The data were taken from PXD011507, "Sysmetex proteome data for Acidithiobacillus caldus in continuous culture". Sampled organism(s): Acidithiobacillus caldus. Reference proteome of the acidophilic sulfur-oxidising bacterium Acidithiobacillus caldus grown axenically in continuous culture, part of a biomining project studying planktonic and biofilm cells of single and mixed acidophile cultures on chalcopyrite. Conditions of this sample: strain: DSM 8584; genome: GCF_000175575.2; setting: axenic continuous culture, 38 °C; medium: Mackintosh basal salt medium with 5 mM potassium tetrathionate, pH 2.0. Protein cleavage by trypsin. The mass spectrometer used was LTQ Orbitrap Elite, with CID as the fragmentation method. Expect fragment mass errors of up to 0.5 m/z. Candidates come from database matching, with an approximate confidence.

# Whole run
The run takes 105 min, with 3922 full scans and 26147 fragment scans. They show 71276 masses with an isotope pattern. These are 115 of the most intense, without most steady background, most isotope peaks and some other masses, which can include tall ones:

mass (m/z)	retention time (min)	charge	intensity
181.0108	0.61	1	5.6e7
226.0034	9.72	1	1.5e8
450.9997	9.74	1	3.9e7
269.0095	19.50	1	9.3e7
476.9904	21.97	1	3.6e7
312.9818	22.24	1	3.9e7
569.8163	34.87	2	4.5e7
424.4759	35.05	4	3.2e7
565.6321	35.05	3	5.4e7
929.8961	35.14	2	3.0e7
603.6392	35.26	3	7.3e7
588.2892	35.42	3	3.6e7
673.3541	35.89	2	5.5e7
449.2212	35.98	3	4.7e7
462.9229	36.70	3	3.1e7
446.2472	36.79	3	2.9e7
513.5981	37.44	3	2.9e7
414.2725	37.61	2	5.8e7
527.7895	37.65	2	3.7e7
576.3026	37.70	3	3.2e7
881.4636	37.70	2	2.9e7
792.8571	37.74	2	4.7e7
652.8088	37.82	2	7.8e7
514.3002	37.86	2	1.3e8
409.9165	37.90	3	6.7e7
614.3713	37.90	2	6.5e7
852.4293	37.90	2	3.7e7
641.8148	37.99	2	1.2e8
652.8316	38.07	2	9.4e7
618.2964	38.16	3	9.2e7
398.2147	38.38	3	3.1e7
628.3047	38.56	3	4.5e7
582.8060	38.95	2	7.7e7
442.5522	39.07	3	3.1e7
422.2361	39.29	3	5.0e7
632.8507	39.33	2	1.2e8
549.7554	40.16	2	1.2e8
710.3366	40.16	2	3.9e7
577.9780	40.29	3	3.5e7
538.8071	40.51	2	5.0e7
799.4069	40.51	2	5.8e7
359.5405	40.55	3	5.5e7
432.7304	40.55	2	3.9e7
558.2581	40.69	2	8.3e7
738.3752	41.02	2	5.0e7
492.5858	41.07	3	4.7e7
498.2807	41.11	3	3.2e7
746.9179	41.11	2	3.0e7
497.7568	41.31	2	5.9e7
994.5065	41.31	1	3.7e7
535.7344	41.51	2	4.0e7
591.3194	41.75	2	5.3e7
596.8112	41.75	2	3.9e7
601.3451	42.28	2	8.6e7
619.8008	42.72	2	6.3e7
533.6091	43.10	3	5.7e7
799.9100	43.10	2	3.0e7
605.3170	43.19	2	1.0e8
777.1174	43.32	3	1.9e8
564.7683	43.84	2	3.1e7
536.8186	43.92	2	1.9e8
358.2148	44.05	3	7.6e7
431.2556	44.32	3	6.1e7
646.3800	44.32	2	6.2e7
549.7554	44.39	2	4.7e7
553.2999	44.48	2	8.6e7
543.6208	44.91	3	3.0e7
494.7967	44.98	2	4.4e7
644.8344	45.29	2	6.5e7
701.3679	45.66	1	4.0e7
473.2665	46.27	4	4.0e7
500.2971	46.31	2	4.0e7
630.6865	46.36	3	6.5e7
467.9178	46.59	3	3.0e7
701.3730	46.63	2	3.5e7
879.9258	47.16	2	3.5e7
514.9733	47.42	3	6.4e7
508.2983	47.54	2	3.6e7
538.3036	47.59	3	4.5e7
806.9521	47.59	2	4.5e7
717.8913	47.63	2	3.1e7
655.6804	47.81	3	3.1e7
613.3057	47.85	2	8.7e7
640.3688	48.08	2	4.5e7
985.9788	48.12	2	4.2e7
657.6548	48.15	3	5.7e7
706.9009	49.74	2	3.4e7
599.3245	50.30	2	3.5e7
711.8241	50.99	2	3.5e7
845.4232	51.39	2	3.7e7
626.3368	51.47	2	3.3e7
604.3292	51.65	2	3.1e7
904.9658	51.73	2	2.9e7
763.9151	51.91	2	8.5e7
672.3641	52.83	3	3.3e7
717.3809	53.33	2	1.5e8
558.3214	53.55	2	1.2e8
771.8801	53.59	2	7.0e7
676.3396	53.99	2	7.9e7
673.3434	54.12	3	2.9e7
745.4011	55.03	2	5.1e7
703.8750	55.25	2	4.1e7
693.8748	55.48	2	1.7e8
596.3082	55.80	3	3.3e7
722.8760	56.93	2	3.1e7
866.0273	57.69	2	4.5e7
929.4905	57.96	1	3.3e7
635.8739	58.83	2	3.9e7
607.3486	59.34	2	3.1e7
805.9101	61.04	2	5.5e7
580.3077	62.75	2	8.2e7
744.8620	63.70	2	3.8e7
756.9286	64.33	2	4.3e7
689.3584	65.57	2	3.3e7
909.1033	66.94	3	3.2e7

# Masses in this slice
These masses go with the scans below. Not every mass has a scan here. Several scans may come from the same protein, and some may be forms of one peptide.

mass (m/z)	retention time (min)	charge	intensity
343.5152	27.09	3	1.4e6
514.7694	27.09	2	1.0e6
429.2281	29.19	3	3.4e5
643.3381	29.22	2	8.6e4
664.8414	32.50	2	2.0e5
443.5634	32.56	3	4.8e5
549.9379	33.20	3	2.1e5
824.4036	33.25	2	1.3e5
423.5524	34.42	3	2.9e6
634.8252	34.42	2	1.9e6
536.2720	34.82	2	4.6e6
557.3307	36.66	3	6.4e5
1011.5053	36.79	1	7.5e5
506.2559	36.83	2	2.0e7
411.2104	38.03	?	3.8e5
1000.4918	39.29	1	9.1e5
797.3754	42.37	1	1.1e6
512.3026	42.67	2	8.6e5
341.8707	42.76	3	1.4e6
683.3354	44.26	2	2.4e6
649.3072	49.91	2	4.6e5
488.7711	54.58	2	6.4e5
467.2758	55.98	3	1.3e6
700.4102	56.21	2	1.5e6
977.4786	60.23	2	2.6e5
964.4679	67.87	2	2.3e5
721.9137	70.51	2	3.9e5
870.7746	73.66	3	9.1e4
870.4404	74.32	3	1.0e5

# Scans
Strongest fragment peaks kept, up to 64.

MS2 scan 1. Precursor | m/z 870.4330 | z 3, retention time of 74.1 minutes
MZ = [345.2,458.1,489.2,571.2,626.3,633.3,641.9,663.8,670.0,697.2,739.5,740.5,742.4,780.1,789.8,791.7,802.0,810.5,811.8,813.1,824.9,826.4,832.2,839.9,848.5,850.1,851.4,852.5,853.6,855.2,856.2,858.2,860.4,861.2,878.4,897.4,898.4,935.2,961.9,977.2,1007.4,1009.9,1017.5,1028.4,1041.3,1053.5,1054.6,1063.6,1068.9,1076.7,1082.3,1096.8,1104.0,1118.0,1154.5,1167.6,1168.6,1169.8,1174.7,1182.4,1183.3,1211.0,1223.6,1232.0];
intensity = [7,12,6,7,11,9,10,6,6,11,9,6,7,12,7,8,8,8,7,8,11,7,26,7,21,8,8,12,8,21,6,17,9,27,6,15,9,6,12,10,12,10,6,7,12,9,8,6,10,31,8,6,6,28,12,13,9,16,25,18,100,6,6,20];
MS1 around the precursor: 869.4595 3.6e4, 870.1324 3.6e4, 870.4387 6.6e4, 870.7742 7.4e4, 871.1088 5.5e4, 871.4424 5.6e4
Candidates, best first:
#1 DGVSVAKEIELADKFENMGAQMVK 90%
Protein: Chaperonin GroEL (groEL, A0A1E7YW66)
Annotated peaks: 1076.7 y19++ | 832.2 y23+++ | 1232.0 b23++ | 1182.4 b22++ | 1169.8 y21++ | 458.1 b5 | 780.1 y21+++ | 1154.5 y10 | 1007.4 y9 | 1041.3 y18++ | 977.2 y17++ | 641.9 y11++ | 860.4 y8-H2O | 1053.5 b20++ | 633.3 y6 | 791.7 y14++ | 802.0 b15++ | 1028.4 b10 | 878.4 y8 | 1017.5 b19++

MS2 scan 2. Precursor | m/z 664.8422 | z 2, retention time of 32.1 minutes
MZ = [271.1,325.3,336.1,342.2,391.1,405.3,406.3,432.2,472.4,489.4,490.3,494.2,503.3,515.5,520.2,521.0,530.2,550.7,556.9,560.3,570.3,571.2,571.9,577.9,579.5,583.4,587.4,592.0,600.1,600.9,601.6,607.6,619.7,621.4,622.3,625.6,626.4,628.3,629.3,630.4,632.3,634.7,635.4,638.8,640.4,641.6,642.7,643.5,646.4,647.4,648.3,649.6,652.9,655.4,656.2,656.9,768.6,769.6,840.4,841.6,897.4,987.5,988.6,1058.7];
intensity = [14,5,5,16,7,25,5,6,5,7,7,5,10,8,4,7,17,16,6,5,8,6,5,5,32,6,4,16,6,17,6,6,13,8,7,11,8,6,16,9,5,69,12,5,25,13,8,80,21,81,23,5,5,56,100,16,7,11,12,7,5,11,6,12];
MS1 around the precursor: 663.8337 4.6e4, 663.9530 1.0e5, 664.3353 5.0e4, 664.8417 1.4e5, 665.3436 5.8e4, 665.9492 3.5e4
Candidates, best first:
#1 (carb)-QVAFAEHAREK 85%
#2 none of these 15%
Protein: Chaperonin GroEL (groEL, A0A1E7YW66)
Annotated peaks: 656.2 p-H2O++ | 579.5 y10++ | 640.4 y5 | 342.2 b3 | 592.0 b10++ | 271.1 b2 | 641.6 y5 13C | 840.4 y7 | 987.5 y8 | 503.3 y4 | 841.6 y7 13C | 489.4 b4 | 988.6 y8 13C | 432.2 y3 | 560.3 b5 | 325.3 b3-NH3 | 472.4 b4-NH3 | 897.4 b8

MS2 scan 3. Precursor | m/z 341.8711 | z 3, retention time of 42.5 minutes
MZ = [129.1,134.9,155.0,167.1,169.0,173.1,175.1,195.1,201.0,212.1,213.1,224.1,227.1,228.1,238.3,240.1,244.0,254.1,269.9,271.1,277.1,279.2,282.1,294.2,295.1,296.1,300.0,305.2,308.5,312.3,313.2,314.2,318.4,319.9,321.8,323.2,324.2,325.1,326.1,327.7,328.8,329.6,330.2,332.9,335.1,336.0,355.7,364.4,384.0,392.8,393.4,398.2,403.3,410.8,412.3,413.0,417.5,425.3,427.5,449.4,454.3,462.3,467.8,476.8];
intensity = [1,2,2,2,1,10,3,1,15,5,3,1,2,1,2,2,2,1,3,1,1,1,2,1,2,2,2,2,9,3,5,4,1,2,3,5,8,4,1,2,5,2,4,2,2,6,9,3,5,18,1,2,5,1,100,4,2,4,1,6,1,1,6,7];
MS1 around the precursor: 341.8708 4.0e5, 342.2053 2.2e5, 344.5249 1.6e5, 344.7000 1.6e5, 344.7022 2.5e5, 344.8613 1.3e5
Candidates, best first:
#1 AELTALLHR 99%
Protein: Ornithine carbamoyltransferase (BAE27_13305, A0A1E7YJZ5)
Annotated peaks: 412.3 y7++ | 201.0 b2 | 173.1 a2 | 355.7 y6++ | 476.8 y8++ | 312.3 y2 | 175.1 y1

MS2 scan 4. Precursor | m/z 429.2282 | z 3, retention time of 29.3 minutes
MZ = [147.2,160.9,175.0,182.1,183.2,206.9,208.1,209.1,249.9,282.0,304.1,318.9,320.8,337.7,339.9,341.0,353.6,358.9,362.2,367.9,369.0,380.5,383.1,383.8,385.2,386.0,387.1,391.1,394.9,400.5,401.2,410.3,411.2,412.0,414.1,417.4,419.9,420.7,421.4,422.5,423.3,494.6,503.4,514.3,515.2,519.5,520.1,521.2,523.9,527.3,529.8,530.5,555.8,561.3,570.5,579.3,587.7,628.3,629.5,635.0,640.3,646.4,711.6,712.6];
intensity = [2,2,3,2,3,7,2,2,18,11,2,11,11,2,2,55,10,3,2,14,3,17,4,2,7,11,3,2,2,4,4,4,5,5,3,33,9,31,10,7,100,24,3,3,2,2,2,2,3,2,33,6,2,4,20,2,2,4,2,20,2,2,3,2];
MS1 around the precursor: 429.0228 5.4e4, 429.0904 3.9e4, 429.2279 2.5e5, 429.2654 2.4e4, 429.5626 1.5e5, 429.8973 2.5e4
Against scan 2, the neutral mass is about 43.01 Da lighter. The peaks in common include that scan's y4, y5 and y10++.
Candidates, best first:
#1 QVAFAEHAREK 99%
Protein: Chaperonin GroEL (groEL, A0A1E7YW66)
Annotated peaks: 423.3 p-H2O+++ | 529.8 y9++ | 420.7 y7++ | 494.6 y8++ | 570.5 b10++ or y10-H2O++ | 320.8 y5++ | 282.0 b3-NH3 | 353.6 y9+++ | 385.2 y6++ | 503.4 y4 | 579.3 y10++ | 640.3 y5

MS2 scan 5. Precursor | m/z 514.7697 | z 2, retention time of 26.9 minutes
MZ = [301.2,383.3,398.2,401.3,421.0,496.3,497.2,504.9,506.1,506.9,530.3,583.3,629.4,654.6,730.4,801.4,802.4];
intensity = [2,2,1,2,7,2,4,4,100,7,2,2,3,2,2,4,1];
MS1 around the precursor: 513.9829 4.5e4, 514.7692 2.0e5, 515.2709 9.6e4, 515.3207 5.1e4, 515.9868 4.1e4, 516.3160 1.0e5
Candidates, best first:
#1 QVAFAEHAR 99%
Protein: Chaperonin GroEL (groEL, A0A1E7YW66)
Annotated peaks: 506.1 p-H2O++ | 801.4 y7 | 629.4 b6-NH3 | 583.3 y5 | 730.4 y6 | 383.3 y3 | 802.4 y7 13C

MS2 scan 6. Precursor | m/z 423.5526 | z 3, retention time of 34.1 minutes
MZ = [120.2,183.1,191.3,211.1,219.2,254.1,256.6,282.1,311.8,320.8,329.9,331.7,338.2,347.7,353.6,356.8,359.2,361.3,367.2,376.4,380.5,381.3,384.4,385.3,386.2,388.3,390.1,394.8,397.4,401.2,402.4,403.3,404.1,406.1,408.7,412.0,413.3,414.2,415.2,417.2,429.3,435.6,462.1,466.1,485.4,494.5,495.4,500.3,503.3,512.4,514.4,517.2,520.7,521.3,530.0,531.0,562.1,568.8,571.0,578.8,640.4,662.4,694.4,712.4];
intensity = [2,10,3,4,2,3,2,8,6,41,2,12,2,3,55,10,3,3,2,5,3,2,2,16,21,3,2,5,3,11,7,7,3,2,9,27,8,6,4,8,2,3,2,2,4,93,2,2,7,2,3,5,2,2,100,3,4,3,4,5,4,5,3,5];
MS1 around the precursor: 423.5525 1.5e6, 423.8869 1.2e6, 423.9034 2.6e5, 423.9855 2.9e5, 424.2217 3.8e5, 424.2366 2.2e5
Compared with scan 4, the neutral mass is about 17.03 Da lighter. Recurring here: scan 4's y4, y5, y5++, y6++, y8++, y9++ and y9+++.
Candidates, best first:
#1 (pyro)-QVAFAEHAREK 99%
Protein: Chaperonin GroEL (groEL, A0A1E7YW66)
Annotated peaks: 530.0 y9++ | 494.5 y8++ | 353.6 y9+++ | 320.8 y5++ | 385.3 y6++ | 401.2 a4 | 183.1 a2 | 282.1 b3 | 503.3 y4 | 640.4 y5 | 211.1 b2 | 254.1 a3 | 429.3 b4 | 500.3 b5

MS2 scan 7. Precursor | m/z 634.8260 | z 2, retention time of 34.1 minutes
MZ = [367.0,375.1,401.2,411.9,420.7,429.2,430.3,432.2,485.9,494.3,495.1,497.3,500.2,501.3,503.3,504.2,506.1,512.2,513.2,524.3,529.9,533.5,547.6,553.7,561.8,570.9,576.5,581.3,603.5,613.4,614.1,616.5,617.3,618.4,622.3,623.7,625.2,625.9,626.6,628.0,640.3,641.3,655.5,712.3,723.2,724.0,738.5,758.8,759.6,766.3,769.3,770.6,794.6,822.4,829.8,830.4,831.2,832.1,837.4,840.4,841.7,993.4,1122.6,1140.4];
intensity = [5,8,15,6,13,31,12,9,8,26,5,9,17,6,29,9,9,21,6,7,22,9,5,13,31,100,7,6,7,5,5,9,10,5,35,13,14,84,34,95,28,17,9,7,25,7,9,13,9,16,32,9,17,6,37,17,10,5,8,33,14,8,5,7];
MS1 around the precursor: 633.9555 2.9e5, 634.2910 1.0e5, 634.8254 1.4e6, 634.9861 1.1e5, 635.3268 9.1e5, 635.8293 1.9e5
The same neutral mass as scan 6, at another charge and at about the same time. Recurring here: scan 6's b4, b5, y4, y5, y8++ and y9++.
Candidates, best first:
#1 (pyro)-QVAFAEHAREK 99%
Protein: Chaperonin GroEL (groEL, A0A1E7YW66)
Annotated peaks: 625.9 p-H2O++ | 626.6 p-NH3++ | 840.4 y7 | 769.3 y6 | 561.8 b10++ | 429.2 b4 | 503.3 y4 | 640.3 y5 | 494.3 y8++ | 529.9 y9++ | 500.2 b5 | 766.3 b7 | 401.2 a4 | 420.7 y7++ | 430.3 b4 13C | 504.2 y4 13C | 432.2 y3 | 497.3 b9++ | 837.4 b8 | 993.4 b9 | 822.4 y7-H2O | 501.3 b5 13C | 1122.6 b10

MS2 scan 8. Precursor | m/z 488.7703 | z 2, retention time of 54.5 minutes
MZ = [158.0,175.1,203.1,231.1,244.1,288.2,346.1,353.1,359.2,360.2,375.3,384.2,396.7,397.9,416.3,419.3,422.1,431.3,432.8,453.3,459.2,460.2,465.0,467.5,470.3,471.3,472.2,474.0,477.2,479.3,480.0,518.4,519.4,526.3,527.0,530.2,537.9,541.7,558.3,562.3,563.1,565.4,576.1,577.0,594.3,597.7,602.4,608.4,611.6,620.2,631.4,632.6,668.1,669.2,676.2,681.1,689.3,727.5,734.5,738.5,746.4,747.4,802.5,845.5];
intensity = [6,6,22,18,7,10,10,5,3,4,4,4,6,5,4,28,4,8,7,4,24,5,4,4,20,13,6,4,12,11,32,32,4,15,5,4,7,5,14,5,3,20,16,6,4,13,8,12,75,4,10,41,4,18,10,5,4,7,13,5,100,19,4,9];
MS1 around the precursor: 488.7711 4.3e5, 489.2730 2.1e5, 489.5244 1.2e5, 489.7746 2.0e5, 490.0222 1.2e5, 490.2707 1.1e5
Candidates, best first:
#1 MVDLVMIR 99%
Protein: Ornithine carbamoyltransferase (BAE27_13305, A0A1E7YJZ5)
Annotated peaks: 746.4 y6 | 480.0 p-H2O++ | 518.4 y4 | 419.3 y3 | 459.2 b4 | 203.1 a2 | 747.4 y6 13C | 231.1 b2 | 558.3 b5 | 631.4 y5 | 346.1 b3 | 288.2 y2 | 845.5 y7 | 431.3 a4 | 175.1 y1 | 460.2 b4 13C | 689.3 b6 | 802.5 b7 | 519.4 y4 13C

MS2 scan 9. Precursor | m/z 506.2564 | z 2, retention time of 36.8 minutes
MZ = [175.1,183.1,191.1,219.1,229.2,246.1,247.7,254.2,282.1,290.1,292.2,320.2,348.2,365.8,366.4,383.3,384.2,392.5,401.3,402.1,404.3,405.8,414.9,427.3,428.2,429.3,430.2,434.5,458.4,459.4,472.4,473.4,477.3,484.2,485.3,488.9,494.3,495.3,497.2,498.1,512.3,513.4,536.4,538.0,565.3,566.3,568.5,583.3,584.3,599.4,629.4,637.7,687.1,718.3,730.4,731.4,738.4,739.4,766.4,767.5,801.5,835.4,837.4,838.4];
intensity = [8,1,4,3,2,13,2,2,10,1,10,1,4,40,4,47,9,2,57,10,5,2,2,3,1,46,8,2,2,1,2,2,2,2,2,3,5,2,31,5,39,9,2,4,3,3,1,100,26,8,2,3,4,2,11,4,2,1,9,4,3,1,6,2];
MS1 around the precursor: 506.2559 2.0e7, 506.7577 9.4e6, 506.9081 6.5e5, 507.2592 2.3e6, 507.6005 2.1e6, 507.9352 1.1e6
Compared with scan 5, this peptide measures about 17.03 Da lighter. The peaks in common include that scan's y3, y5, y6 and y7.
Candidates, best first:
#1 (pyro)-QVAFAEHAR 99%
Protein: Chaperonin GroEL (groEL, A0A1E7YW66)
Annotated peaks: 583.3 y5 | 401.3 y7++ | 383.3 y3 | 429.3 b4 | 365.8 y6++ | 512.3 y4 | 497.2 p-H2O++ | 584.3 y5 13C | 246.1 y2 | 730.4 y6 | 292.2 y5++ | 282.1 b3 | 384.2 y3 13C | 513.4 y4 13C | 766.4 b7 | 430.2 b4 13C | 175.1 y1 | 837.4 b8 | 494.3 y4-H2O | 767.5 b7 13C | 731.4 y6 13C | 566.3 y5-NH3 | 565.3 y5-H2O | 801.5 y7 | 629.4 b6 | 738.4 a7 | 472.4 a5 | 838.4 b8 13C

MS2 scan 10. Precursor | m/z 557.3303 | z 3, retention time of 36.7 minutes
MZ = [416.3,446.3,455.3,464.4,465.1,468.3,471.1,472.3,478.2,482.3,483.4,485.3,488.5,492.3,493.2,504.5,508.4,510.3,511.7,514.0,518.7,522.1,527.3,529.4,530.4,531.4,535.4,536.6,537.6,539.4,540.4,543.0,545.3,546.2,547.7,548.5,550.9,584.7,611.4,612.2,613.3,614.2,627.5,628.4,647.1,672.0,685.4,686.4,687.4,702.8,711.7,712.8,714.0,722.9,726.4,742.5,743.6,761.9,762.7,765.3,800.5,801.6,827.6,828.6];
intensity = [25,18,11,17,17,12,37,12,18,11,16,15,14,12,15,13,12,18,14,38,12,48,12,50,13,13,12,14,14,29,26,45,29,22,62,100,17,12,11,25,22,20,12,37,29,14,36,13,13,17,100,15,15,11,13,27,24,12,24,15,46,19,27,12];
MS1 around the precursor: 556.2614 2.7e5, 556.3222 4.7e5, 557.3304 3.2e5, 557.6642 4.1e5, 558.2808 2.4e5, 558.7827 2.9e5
Candidates, best first:
#1 LRQSTVGKGDVLAVAR 99%
Protein: Cyclic pyranopterin monophosphate synthase accessory protein (moaC, A0A1E7YM44)
Annotated peaks: 529.4 y5 | 522.1 b10++ | 800.5 y8 | 543.0 y11++ | 628.4 y6 | 685.4 b6 | 742.5 b7 | 416.3 y4 | 801.6 y8 13C | 464.4 b9++ | 485.3 b4 | 530.4 y5 13C | 686.4 b6 13C

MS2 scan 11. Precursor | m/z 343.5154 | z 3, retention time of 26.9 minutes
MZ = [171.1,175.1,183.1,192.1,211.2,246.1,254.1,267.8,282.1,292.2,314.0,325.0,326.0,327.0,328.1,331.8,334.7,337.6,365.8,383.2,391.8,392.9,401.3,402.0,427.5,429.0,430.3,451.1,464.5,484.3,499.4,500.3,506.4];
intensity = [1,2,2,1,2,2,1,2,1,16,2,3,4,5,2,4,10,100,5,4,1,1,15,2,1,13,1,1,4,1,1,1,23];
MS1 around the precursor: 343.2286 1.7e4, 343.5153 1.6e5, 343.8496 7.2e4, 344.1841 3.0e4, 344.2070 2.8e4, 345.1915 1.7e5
Compared with scan 9, the neutral mass is about 17.03 Da heavier. Shared peaks include scan 9's y3, y5++, y6++ and y7++.
Candidates, best first:
#1 QVAFAEHAR 99%
Protein: Chaperonin GroEL (groEL, A0A1E7YW66)
Annotated peaks: 337.6 p-H2O+++ | 292.2 y5++ | 401.3 y7++ | 365.8 y6++ | 383.2 y3

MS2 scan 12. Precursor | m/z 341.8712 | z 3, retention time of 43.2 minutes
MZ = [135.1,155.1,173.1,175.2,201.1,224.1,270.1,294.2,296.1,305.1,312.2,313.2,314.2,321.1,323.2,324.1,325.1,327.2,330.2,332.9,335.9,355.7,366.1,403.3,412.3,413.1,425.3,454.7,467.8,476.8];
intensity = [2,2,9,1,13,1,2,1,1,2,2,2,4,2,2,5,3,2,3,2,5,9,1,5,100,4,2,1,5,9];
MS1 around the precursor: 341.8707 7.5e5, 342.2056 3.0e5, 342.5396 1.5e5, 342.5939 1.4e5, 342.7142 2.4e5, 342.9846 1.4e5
Same precursor as scan 3. The peaks in common include that scan's b2, y6++, y7++ and y8++.
Candidates, best first:
#1 AELTALLHR 99%
Protein: Ornithine carbamoyltransferase (BAE27_13305, A0A1E7YJZ5)
Annotated peaks: 412.3 y7++ | 201.1 b2 | 173.1 a2 | 355.7 y6++ | 476.8 y8++ | 314.2 b3 | 305.1 y5++

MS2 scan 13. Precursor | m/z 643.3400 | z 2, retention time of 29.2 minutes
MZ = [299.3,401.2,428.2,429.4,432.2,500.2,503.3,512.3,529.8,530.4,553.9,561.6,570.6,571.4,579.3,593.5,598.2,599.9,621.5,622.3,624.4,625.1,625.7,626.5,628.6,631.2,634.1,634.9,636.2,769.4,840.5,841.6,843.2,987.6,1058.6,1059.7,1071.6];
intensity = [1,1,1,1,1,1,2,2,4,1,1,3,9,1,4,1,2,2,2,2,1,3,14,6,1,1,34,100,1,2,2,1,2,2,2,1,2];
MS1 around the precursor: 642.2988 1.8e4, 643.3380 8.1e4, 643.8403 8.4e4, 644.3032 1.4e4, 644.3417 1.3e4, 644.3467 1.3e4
Against scan 7, this peptide measures about 17.03 Da heavier. The peaks in common include that scan's y6, y7 and y9++.
Candidates, best first:
#1 QVAFAEHAREK 99%
Protein: Chaperonin GroEL (groEL, A0A1E7YW66)
Annotated peaks: 634.1 p-H2O++ | 570.6 b10++ or y10-H2O++ | 529.8 y9++ | 579.3 y10++ | 769.4 y6 | 622.3 y5-H2O | 840.5 y7 | 841.6 y7 13C

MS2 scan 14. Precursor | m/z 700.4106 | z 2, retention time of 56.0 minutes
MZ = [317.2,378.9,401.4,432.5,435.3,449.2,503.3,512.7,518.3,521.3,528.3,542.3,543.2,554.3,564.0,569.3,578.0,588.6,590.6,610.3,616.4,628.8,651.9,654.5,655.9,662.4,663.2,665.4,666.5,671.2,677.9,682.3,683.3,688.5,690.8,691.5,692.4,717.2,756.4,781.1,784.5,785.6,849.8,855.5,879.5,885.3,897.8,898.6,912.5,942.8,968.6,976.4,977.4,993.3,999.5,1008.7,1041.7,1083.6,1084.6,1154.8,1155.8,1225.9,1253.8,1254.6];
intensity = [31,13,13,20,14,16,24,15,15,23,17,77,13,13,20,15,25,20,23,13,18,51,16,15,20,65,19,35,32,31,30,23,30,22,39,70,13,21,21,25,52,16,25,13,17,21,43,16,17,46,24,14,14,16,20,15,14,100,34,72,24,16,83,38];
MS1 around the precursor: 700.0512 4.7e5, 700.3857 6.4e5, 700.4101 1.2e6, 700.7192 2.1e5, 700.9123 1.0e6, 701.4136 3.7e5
Candidates, best first:
#1 MLRGVNILADAVK 99%
Protein: Chaperonin GroEL (groEL, A0A1E7YW66)
Annotated peaks: 1083.6 b10 | 1253.8 b12 | 542.3 b10++ | 1154.8 b11 | 691.5 p-H2O++ | 784.5 b7 | 942.8 y9 | 897.8 b8 | 1254.6 b12 13C | 1084.6 b10 13C | 671.2 b6 | 317.2 y3 | 503.3 y5 | 968.6 b9 | 432.5 y4 | 999.5 y10 | 616.4 y6 | 879.5 b8-H2O | 898.6 b8 13C | 785.6 b7 13C | 654.5 b6-NH3 | 401.4 b3

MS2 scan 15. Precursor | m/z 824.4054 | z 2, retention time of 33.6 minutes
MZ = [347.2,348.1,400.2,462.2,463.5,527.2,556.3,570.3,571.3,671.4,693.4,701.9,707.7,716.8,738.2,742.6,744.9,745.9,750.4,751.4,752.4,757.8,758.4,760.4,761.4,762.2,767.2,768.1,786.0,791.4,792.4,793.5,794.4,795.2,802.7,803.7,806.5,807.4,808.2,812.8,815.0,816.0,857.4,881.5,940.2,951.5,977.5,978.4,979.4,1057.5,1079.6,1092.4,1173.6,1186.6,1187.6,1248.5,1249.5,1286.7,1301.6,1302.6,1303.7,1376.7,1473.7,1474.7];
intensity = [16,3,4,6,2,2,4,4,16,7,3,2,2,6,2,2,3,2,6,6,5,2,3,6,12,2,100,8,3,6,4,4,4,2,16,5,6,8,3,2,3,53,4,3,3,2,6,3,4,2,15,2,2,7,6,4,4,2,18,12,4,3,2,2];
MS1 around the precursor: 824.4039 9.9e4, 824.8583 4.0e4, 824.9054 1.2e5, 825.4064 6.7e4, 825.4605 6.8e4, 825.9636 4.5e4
Candidates, best first:
#1 DTQLGRGESIEDTAR 99%
Protein: Ornithine carbamoyltransferase (BAE27_13305, A0A1E7YJZ5)
Annotated peaks: 767.2 y14++ | 1301.6 b12 | 347.2 y3 | 1302.6 b12 13C | 671.4 b6 | 1186.6 b11 | 791.4 y7 | 977.5 y9 | 1187.6 b11 13C | 462.2 y4 | 857.4 b8 | 792.4 y7 13C | 978.4 y9 13C | 1057.5 b10 | 1473.7 b14 | 1173.6 y11-NH3 | 1474.7 b14 13C

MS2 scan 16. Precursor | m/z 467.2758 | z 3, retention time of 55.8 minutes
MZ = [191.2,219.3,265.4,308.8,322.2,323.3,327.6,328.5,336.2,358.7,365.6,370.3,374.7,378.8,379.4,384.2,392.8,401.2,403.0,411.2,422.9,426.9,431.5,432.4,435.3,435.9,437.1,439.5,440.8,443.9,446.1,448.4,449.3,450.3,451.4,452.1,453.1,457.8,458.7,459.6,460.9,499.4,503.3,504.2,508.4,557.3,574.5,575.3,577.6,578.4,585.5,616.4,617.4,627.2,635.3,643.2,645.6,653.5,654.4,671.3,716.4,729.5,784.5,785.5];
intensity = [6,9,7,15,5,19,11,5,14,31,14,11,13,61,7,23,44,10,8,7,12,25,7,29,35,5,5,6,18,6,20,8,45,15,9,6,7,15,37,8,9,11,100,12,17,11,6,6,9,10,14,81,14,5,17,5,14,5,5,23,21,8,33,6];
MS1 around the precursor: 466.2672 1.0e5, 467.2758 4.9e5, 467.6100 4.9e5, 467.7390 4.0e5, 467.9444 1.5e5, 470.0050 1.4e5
The same neutral mass as scan 14, at another charge and at about the same time. Recurring here: that scan's b3, b6, b7, y4, y5 and y6.
Candidates, best first:
#1 MLRGVNILADAVK 99%
Protein: Chaperonin GroEL (groEL, A0A1E7YW66)
Annotated peaks: 503.3 y5 | 616.4 y6 | 449.3 b8++ | 392.8 b7++ | 784.5 b7 | 432.4 y4 | 671.3 b6 | 308.8 y6++ | 365.6 y7++ | 336.2 b6++ | 617.4 y6 13C | 504.2 y5 13C | 557.3 b5 | 401.2 b3 | 729.5 y7 | 785.5 b7 13C | 654.4 b6-NH3

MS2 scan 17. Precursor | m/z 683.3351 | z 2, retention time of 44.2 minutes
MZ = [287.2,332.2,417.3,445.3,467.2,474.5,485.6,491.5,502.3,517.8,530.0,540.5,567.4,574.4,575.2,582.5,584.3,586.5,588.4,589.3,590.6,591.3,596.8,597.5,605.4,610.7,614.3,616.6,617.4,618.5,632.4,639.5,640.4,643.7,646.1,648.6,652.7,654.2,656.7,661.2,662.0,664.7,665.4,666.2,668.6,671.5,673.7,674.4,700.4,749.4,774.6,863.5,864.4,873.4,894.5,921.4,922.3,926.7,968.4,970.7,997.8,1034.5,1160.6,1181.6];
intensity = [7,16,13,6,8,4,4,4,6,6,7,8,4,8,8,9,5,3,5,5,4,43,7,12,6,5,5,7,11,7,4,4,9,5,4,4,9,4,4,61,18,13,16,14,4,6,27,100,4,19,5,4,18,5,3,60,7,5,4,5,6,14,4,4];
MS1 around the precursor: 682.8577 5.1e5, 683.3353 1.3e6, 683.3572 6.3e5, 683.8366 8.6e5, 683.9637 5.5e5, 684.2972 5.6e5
Candidates, best first:
#1 IAFIGDGSNNMAR 99%
Protein: Ornithine carbamoyltransferase (BAE27_13305, A0A1E7YJZ5)
Annotated peaks: 674.4 p-H2O++ | 921.4 y9 | 591.3 y11++ | 749.4 y7 | 864.4 y8 | 332.2 b3 | 1034.5 y10 | 417.3 a4 | 617.4 b6 | 582.5 y11-H2O++ | 922.3 y9 13C | 445.3 b4 | 517.8 y10++ | 605.4 y5 | 502.3 b5 | 588.4 y5-NH3 | 1181.6 y11

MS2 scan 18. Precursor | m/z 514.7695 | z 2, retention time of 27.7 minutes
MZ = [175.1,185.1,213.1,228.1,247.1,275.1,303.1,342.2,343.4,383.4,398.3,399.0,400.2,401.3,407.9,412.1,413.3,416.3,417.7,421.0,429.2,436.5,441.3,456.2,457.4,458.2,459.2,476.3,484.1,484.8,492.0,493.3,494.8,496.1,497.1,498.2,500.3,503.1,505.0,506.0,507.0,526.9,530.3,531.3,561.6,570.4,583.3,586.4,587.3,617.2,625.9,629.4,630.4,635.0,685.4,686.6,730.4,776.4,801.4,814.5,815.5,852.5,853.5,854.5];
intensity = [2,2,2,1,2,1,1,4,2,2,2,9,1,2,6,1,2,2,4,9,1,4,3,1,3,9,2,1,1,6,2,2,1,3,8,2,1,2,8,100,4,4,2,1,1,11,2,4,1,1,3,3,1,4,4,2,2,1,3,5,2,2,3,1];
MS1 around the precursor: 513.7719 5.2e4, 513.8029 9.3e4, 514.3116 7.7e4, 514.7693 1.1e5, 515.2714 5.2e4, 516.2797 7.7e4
Candidates, best first:
#1 QVAFAEHAR 90%
Protein: Chaperonin GroEL (groEL, A0A1E7YW66)
Annotated peaks: 506.0 p-H2O++ | 801.4 y7 | 629.4 b6-NH3 | 175.1 y1 | 630.4 b6-NH3 13C

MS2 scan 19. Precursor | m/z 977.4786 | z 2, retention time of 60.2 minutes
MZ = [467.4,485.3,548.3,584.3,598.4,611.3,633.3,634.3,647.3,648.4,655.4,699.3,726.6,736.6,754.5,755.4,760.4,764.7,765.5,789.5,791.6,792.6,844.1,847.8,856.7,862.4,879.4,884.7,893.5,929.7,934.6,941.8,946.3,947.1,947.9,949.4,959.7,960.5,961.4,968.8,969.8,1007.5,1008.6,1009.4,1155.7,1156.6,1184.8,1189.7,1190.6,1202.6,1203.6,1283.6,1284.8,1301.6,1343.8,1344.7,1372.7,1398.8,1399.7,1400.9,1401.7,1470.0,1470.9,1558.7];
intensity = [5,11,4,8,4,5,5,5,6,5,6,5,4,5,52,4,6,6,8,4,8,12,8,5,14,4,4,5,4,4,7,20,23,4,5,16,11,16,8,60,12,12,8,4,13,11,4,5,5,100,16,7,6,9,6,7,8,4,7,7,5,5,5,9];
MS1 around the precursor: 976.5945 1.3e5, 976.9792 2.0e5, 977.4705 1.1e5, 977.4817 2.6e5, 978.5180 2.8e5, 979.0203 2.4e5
Candidates, best first:
#1 EIELADKFEN(deam)MGAQMVK 55%
#2 EIELADKFENMGAQ(deam)MVK 35%
Protein: Chaperonin GroEL (groEL, A0A1E7YW66)
Annotated peaks, assuming the first: 968.8 p-H2O++ | 946.3 b8 | 856.7 y15++ | 1155.7 y10 | 1156.6 y10 13C | 485.3 b4 | 1283.6 y11 | 1284.8 y11 13C | 1190.6 b10 | 467.4 b4-H2O | 633.3 y6 | 862.4 y8-NH3 | 1398.8 y12 | 947.1 b8 13C | 879.4 y8

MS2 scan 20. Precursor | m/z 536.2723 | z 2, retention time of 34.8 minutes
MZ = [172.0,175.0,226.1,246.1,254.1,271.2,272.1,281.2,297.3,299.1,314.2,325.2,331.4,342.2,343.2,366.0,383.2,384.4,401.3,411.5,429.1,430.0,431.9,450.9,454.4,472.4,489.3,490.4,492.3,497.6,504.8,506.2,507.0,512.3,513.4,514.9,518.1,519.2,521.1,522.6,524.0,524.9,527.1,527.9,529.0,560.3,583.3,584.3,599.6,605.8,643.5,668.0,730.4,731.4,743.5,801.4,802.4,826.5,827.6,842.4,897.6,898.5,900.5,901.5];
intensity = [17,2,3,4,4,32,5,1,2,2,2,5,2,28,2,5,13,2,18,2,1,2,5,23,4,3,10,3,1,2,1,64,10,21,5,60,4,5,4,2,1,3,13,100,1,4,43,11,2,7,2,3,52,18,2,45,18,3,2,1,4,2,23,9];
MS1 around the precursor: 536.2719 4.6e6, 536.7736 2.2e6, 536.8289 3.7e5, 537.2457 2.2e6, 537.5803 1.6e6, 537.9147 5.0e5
Compared with scan 5, this peptide measures about 43.01 Da heavier. Shared peaks include that scan's y3, y5, y6 and y7.
Candidates, best first:
#1 (carb)-QVAFAEHAR 90%
Protein: Chaperonin GroEL (groEL, A0A1E7YW66)
Annotated peaks: 730.4 y6 | 801.4 y7 | 583.3 y5 | 271.2 b2 | 342.2 b3 | 450.9 y8++ | 900.5 y8 | 512.3 y4 | 401.3 y7++ | 731.4 y6 13C | 802.4 y7 13C | 172.0 b1 | 527.1 p-H2O++ | 383.2 y3 | 584.3 y5 13C | 489.3 b4 | 901.5 y8 13C | 513.4 y4 13C | 325.2 b3-NH3 | 246.1 y2 | 254.1 b2-NH3 | 560.3 b5 | 826.5 b7 | 472.4 b4-NH3 | 490.4 b4 13C | 175.0 y1 | 827.6 b7 13C | 384.4 y3 13C

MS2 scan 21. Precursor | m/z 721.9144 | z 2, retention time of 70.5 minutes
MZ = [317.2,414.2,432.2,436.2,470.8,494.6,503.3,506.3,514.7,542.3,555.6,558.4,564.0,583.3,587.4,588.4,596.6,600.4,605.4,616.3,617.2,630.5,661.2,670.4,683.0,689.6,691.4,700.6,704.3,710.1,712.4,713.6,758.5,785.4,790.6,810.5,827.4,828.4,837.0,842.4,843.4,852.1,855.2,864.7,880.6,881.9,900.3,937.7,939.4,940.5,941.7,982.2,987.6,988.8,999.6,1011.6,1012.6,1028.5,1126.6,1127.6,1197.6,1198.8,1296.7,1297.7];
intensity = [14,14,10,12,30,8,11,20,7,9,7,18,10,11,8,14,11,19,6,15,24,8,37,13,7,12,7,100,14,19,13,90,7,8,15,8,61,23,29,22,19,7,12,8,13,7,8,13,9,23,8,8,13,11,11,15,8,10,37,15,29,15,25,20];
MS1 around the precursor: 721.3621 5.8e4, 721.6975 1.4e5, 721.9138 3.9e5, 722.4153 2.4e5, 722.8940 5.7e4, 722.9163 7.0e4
Compared with scan 14, the neutral mass is about 43.01 Da heavier. Shared peaks include scan 14's y3, y4, y5, y6 and y10. Moved by the same mass, divided by the ion's charge: that scan's b7 to 827.4, b8 to 940.5, b9 to 1011.6, b10 to 1126.6, b10++ to 564.0.
Candidates, best first:
#1 (carb)-MLRGVNILADAVK 70%
#2 none of these 30%
Protein: Chaperonin GroEL (groEL, A0A1E7YW66), if the peptide is right
Annotated peaks: 827.4 b7 | 1126.6 b10 | 470.8 b8++ | 1197.6 b11 | 1296.7 b12 | 940.5 b8 | 828.4 b7 13C | 1297.7 b12 13C | 600.4 b5 | 1198.8 b11 13C | 1011.6 b9 | 1127.6 b10 13C | 616.3 y6 | 317.2 y3 | 414.2 y4-H2O or b7++ | 712.4 y7-NH3 | 503.3 y5 | 999.6 y10 | 583.3 b5-NH3 | 432.2 y4 | 564.0 b10++ | 941.7 b8 13C | 810.5 b7-NH3 | 1012.6 b9 13C

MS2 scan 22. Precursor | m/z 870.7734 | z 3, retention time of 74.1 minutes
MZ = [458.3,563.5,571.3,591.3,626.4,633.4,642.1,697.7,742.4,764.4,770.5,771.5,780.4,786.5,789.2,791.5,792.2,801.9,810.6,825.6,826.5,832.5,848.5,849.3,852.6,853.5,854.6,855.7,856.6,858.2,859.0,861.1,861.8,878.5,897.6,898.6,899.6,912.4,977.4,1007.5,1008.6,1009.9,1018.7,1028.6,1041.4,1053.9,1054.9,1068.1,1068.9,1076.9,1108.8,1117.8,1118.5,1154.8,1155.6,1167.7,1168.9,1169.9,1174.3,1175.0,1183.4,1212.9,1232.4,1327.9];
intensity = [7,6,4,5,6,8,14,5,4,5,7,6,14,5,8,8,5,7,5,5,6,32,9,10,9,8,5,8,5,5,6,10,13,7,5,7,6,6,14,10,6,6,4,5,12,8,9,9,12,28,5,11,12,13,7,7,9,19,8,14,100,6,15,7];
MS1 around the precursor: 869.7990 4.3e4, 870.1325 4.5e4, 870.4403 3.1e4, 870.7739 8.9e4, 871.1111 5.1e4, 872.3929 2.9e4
Candidates, best first:
#1 DGVSVAKEIELADKFENMGAQMVK picked at isotope +1 90%
#2 DGVSVAKEIELADKFEN(deam)MGAQMVK 10%
Protein: Chaperonin GroEL (groEL, A0A1E7YW66)
Annotated peaks, assuming the first: 832.5 y23+++ | 1076.9 y19++ | 1169.9 y21++ | 1232.4 b23++ | 642.1 y11++ | 780.4 y21+++ | 977.4 y17++ | 1154.8 y10 | 1041.4 y18++ | 1007.5 y9 | 633.4 y6 | 791.5 y14++ | 458.3 b5 | 878.5 y8 | 1327.9 b13 | 1008.6 y9 13C | 912.4 y16++ | 1028.6 b10 | 764.4 y7 | 786.5 b8

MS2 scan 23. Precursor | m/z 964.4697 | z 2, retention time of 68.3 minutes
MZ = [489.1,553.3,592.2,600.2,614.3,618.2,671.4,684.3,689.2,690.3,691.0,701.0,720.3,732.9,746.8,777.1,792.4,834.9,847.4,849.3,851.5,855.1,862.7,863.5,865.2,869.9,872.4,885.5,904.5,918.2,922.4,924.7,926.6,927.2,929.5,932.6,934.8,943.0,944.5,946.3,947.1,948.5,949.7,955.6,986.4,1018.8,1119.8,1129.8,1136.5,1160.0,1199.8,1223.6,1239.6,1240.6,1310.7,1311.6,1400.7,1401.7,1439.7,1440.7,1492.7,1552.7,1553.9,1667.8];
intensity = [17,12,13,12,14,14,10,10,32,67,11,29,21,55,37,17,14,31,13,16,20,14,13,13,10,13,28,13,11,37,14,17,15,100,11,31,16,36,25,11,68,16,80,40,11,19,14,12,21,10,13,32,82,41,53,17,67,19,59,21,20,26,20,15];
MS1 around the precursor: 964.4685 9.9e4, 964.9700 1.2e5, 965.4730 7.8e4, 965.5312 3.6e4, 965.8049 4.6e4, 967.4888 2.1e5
Candidates, best first:
#1 ALMEFLSGHGPVAELDGQG 99%
Protein: Ornithine carbamoyltransferase (BAE27_13305, A0A1E7YJZ5)
Annotated peaks: 927.2 b18++ | 1239.6 b12 | 1439.7 b14 | 1310.7 b13 | 1240.6 b12 13C | 955.6 p-H2O++ | 1223.6 y13 | 689.2 y7 | 872.4 y17++ | 1552.7 b15 | 720.3 b14++ | 1440.7 b14 13C | 1136.5 y12 | 1553.9 b15 13C | 777.1 b15++ | 1311.6 b13 13C | 489.1 y5 | 849.3 b8 | 1667.8 b16 | 792.4 b7 | 618.2 y6 | 885.5 y9 | 592.2 b5 | 600.2 y6-H2O | 986.4 b9

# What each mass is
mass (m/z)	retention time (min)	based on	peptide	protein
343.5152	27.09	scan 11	QVAFAEHAR	groEL
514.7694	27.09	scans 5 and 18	QVAFAEHAR	groEL
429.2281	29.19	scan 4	QVAFAEHAREK	groEL
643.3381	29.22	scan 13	QVAFAEHAREK	groEL
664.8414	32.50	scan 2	(carb)-QVAFAEHAREK	groEL
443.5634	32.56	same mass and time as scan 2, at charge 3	(carb)-QVAFAEHAREK	groEL
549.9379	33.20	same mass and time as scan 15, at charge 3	DTQLGRGESIEDTAR	Ornithine carbamoyltransferase (A0A1E7YJZ5)
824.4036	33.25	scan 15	DTQLGRGESIEDTAR	Ornithine carbamoyltransferase (A0A1E7YJZ5)
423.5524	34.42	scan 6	(pyro)-QVAFAEHAREK	groEL
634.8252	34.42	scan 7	(pyro)-QVAFAEHAREK	groEL
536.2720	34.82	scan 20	(carb)-QVAFAEHAR	groEL
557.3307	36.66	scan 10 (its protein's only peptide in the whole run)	LRQSTVGKGDVLAVAR	moaC (rests on one peptide)
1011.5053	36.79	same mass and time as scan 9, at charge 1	(pyro)-QVAFAEHAR	groEL
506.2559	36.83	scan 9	(pyro)-QVAFAEHAR	groEL
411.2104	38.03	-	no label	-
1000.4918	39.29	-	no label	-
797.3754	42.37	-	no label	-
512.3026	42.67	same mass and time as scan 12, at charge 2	AELTALLHR	Ornithine carbamoyltransferase (A0A1E7YJZ5)
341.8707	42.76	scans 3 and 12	AELTALLHR	Ornithine carbamoyltransferase (A0A1E7YJZ5)
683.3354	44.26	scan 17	IAFIGDGSNNMAR	Ornithine carbamoyltransferase (A0A1E7YJZ5)
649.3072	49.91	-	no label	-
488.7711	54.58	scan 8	MVDLVMIR	Ornithine carbamoyltransferase (A0A1E7YJZ5)
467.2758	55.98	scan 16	MLRGVNILADAVK	groEL
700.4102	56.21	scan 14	MLRGVNILADAVK	groEL
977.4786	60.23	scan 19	EIELADKFEN(deam)MGAQMVK (site uncertain)	groEL
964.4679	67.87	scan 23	ALMEFLSGHGPVAELDGQG	Ornithine carbamoyltransferase (A0A1E7YJZ5)
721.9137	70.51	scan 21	(carb)-MLRGVNILADAVK (uncertain)	groEL, if the peptide is right
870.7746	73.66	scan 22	DGVSVAKEIELADKFENMGAQMVK picked at isotope +1	groEL
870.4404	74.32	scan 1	DGVSVAKEIELADKFENMGAQMVK	groEL

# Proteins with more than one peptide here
- Scans 1, 2, 4, 5, 6, 7, 9, 11, 13, 14, 16, 18, 19, 20 and 22: 5 peptides of Chaperonin GroEL (groEL, A0A1E7YW66). These scans cover residues 5-28 and 52-75 of its 549 residues. Scan 21 may belong here too.
- Scans 3, 8, 12, 15, 17 and 23: 5 peptides of Ornithine carbamoyltransferase (BAE27_13305, A0A1E7YJZ5). These scans cover residues 16-24, 79-93, 98-105, 155-167 and 295-313 of its 313 residues.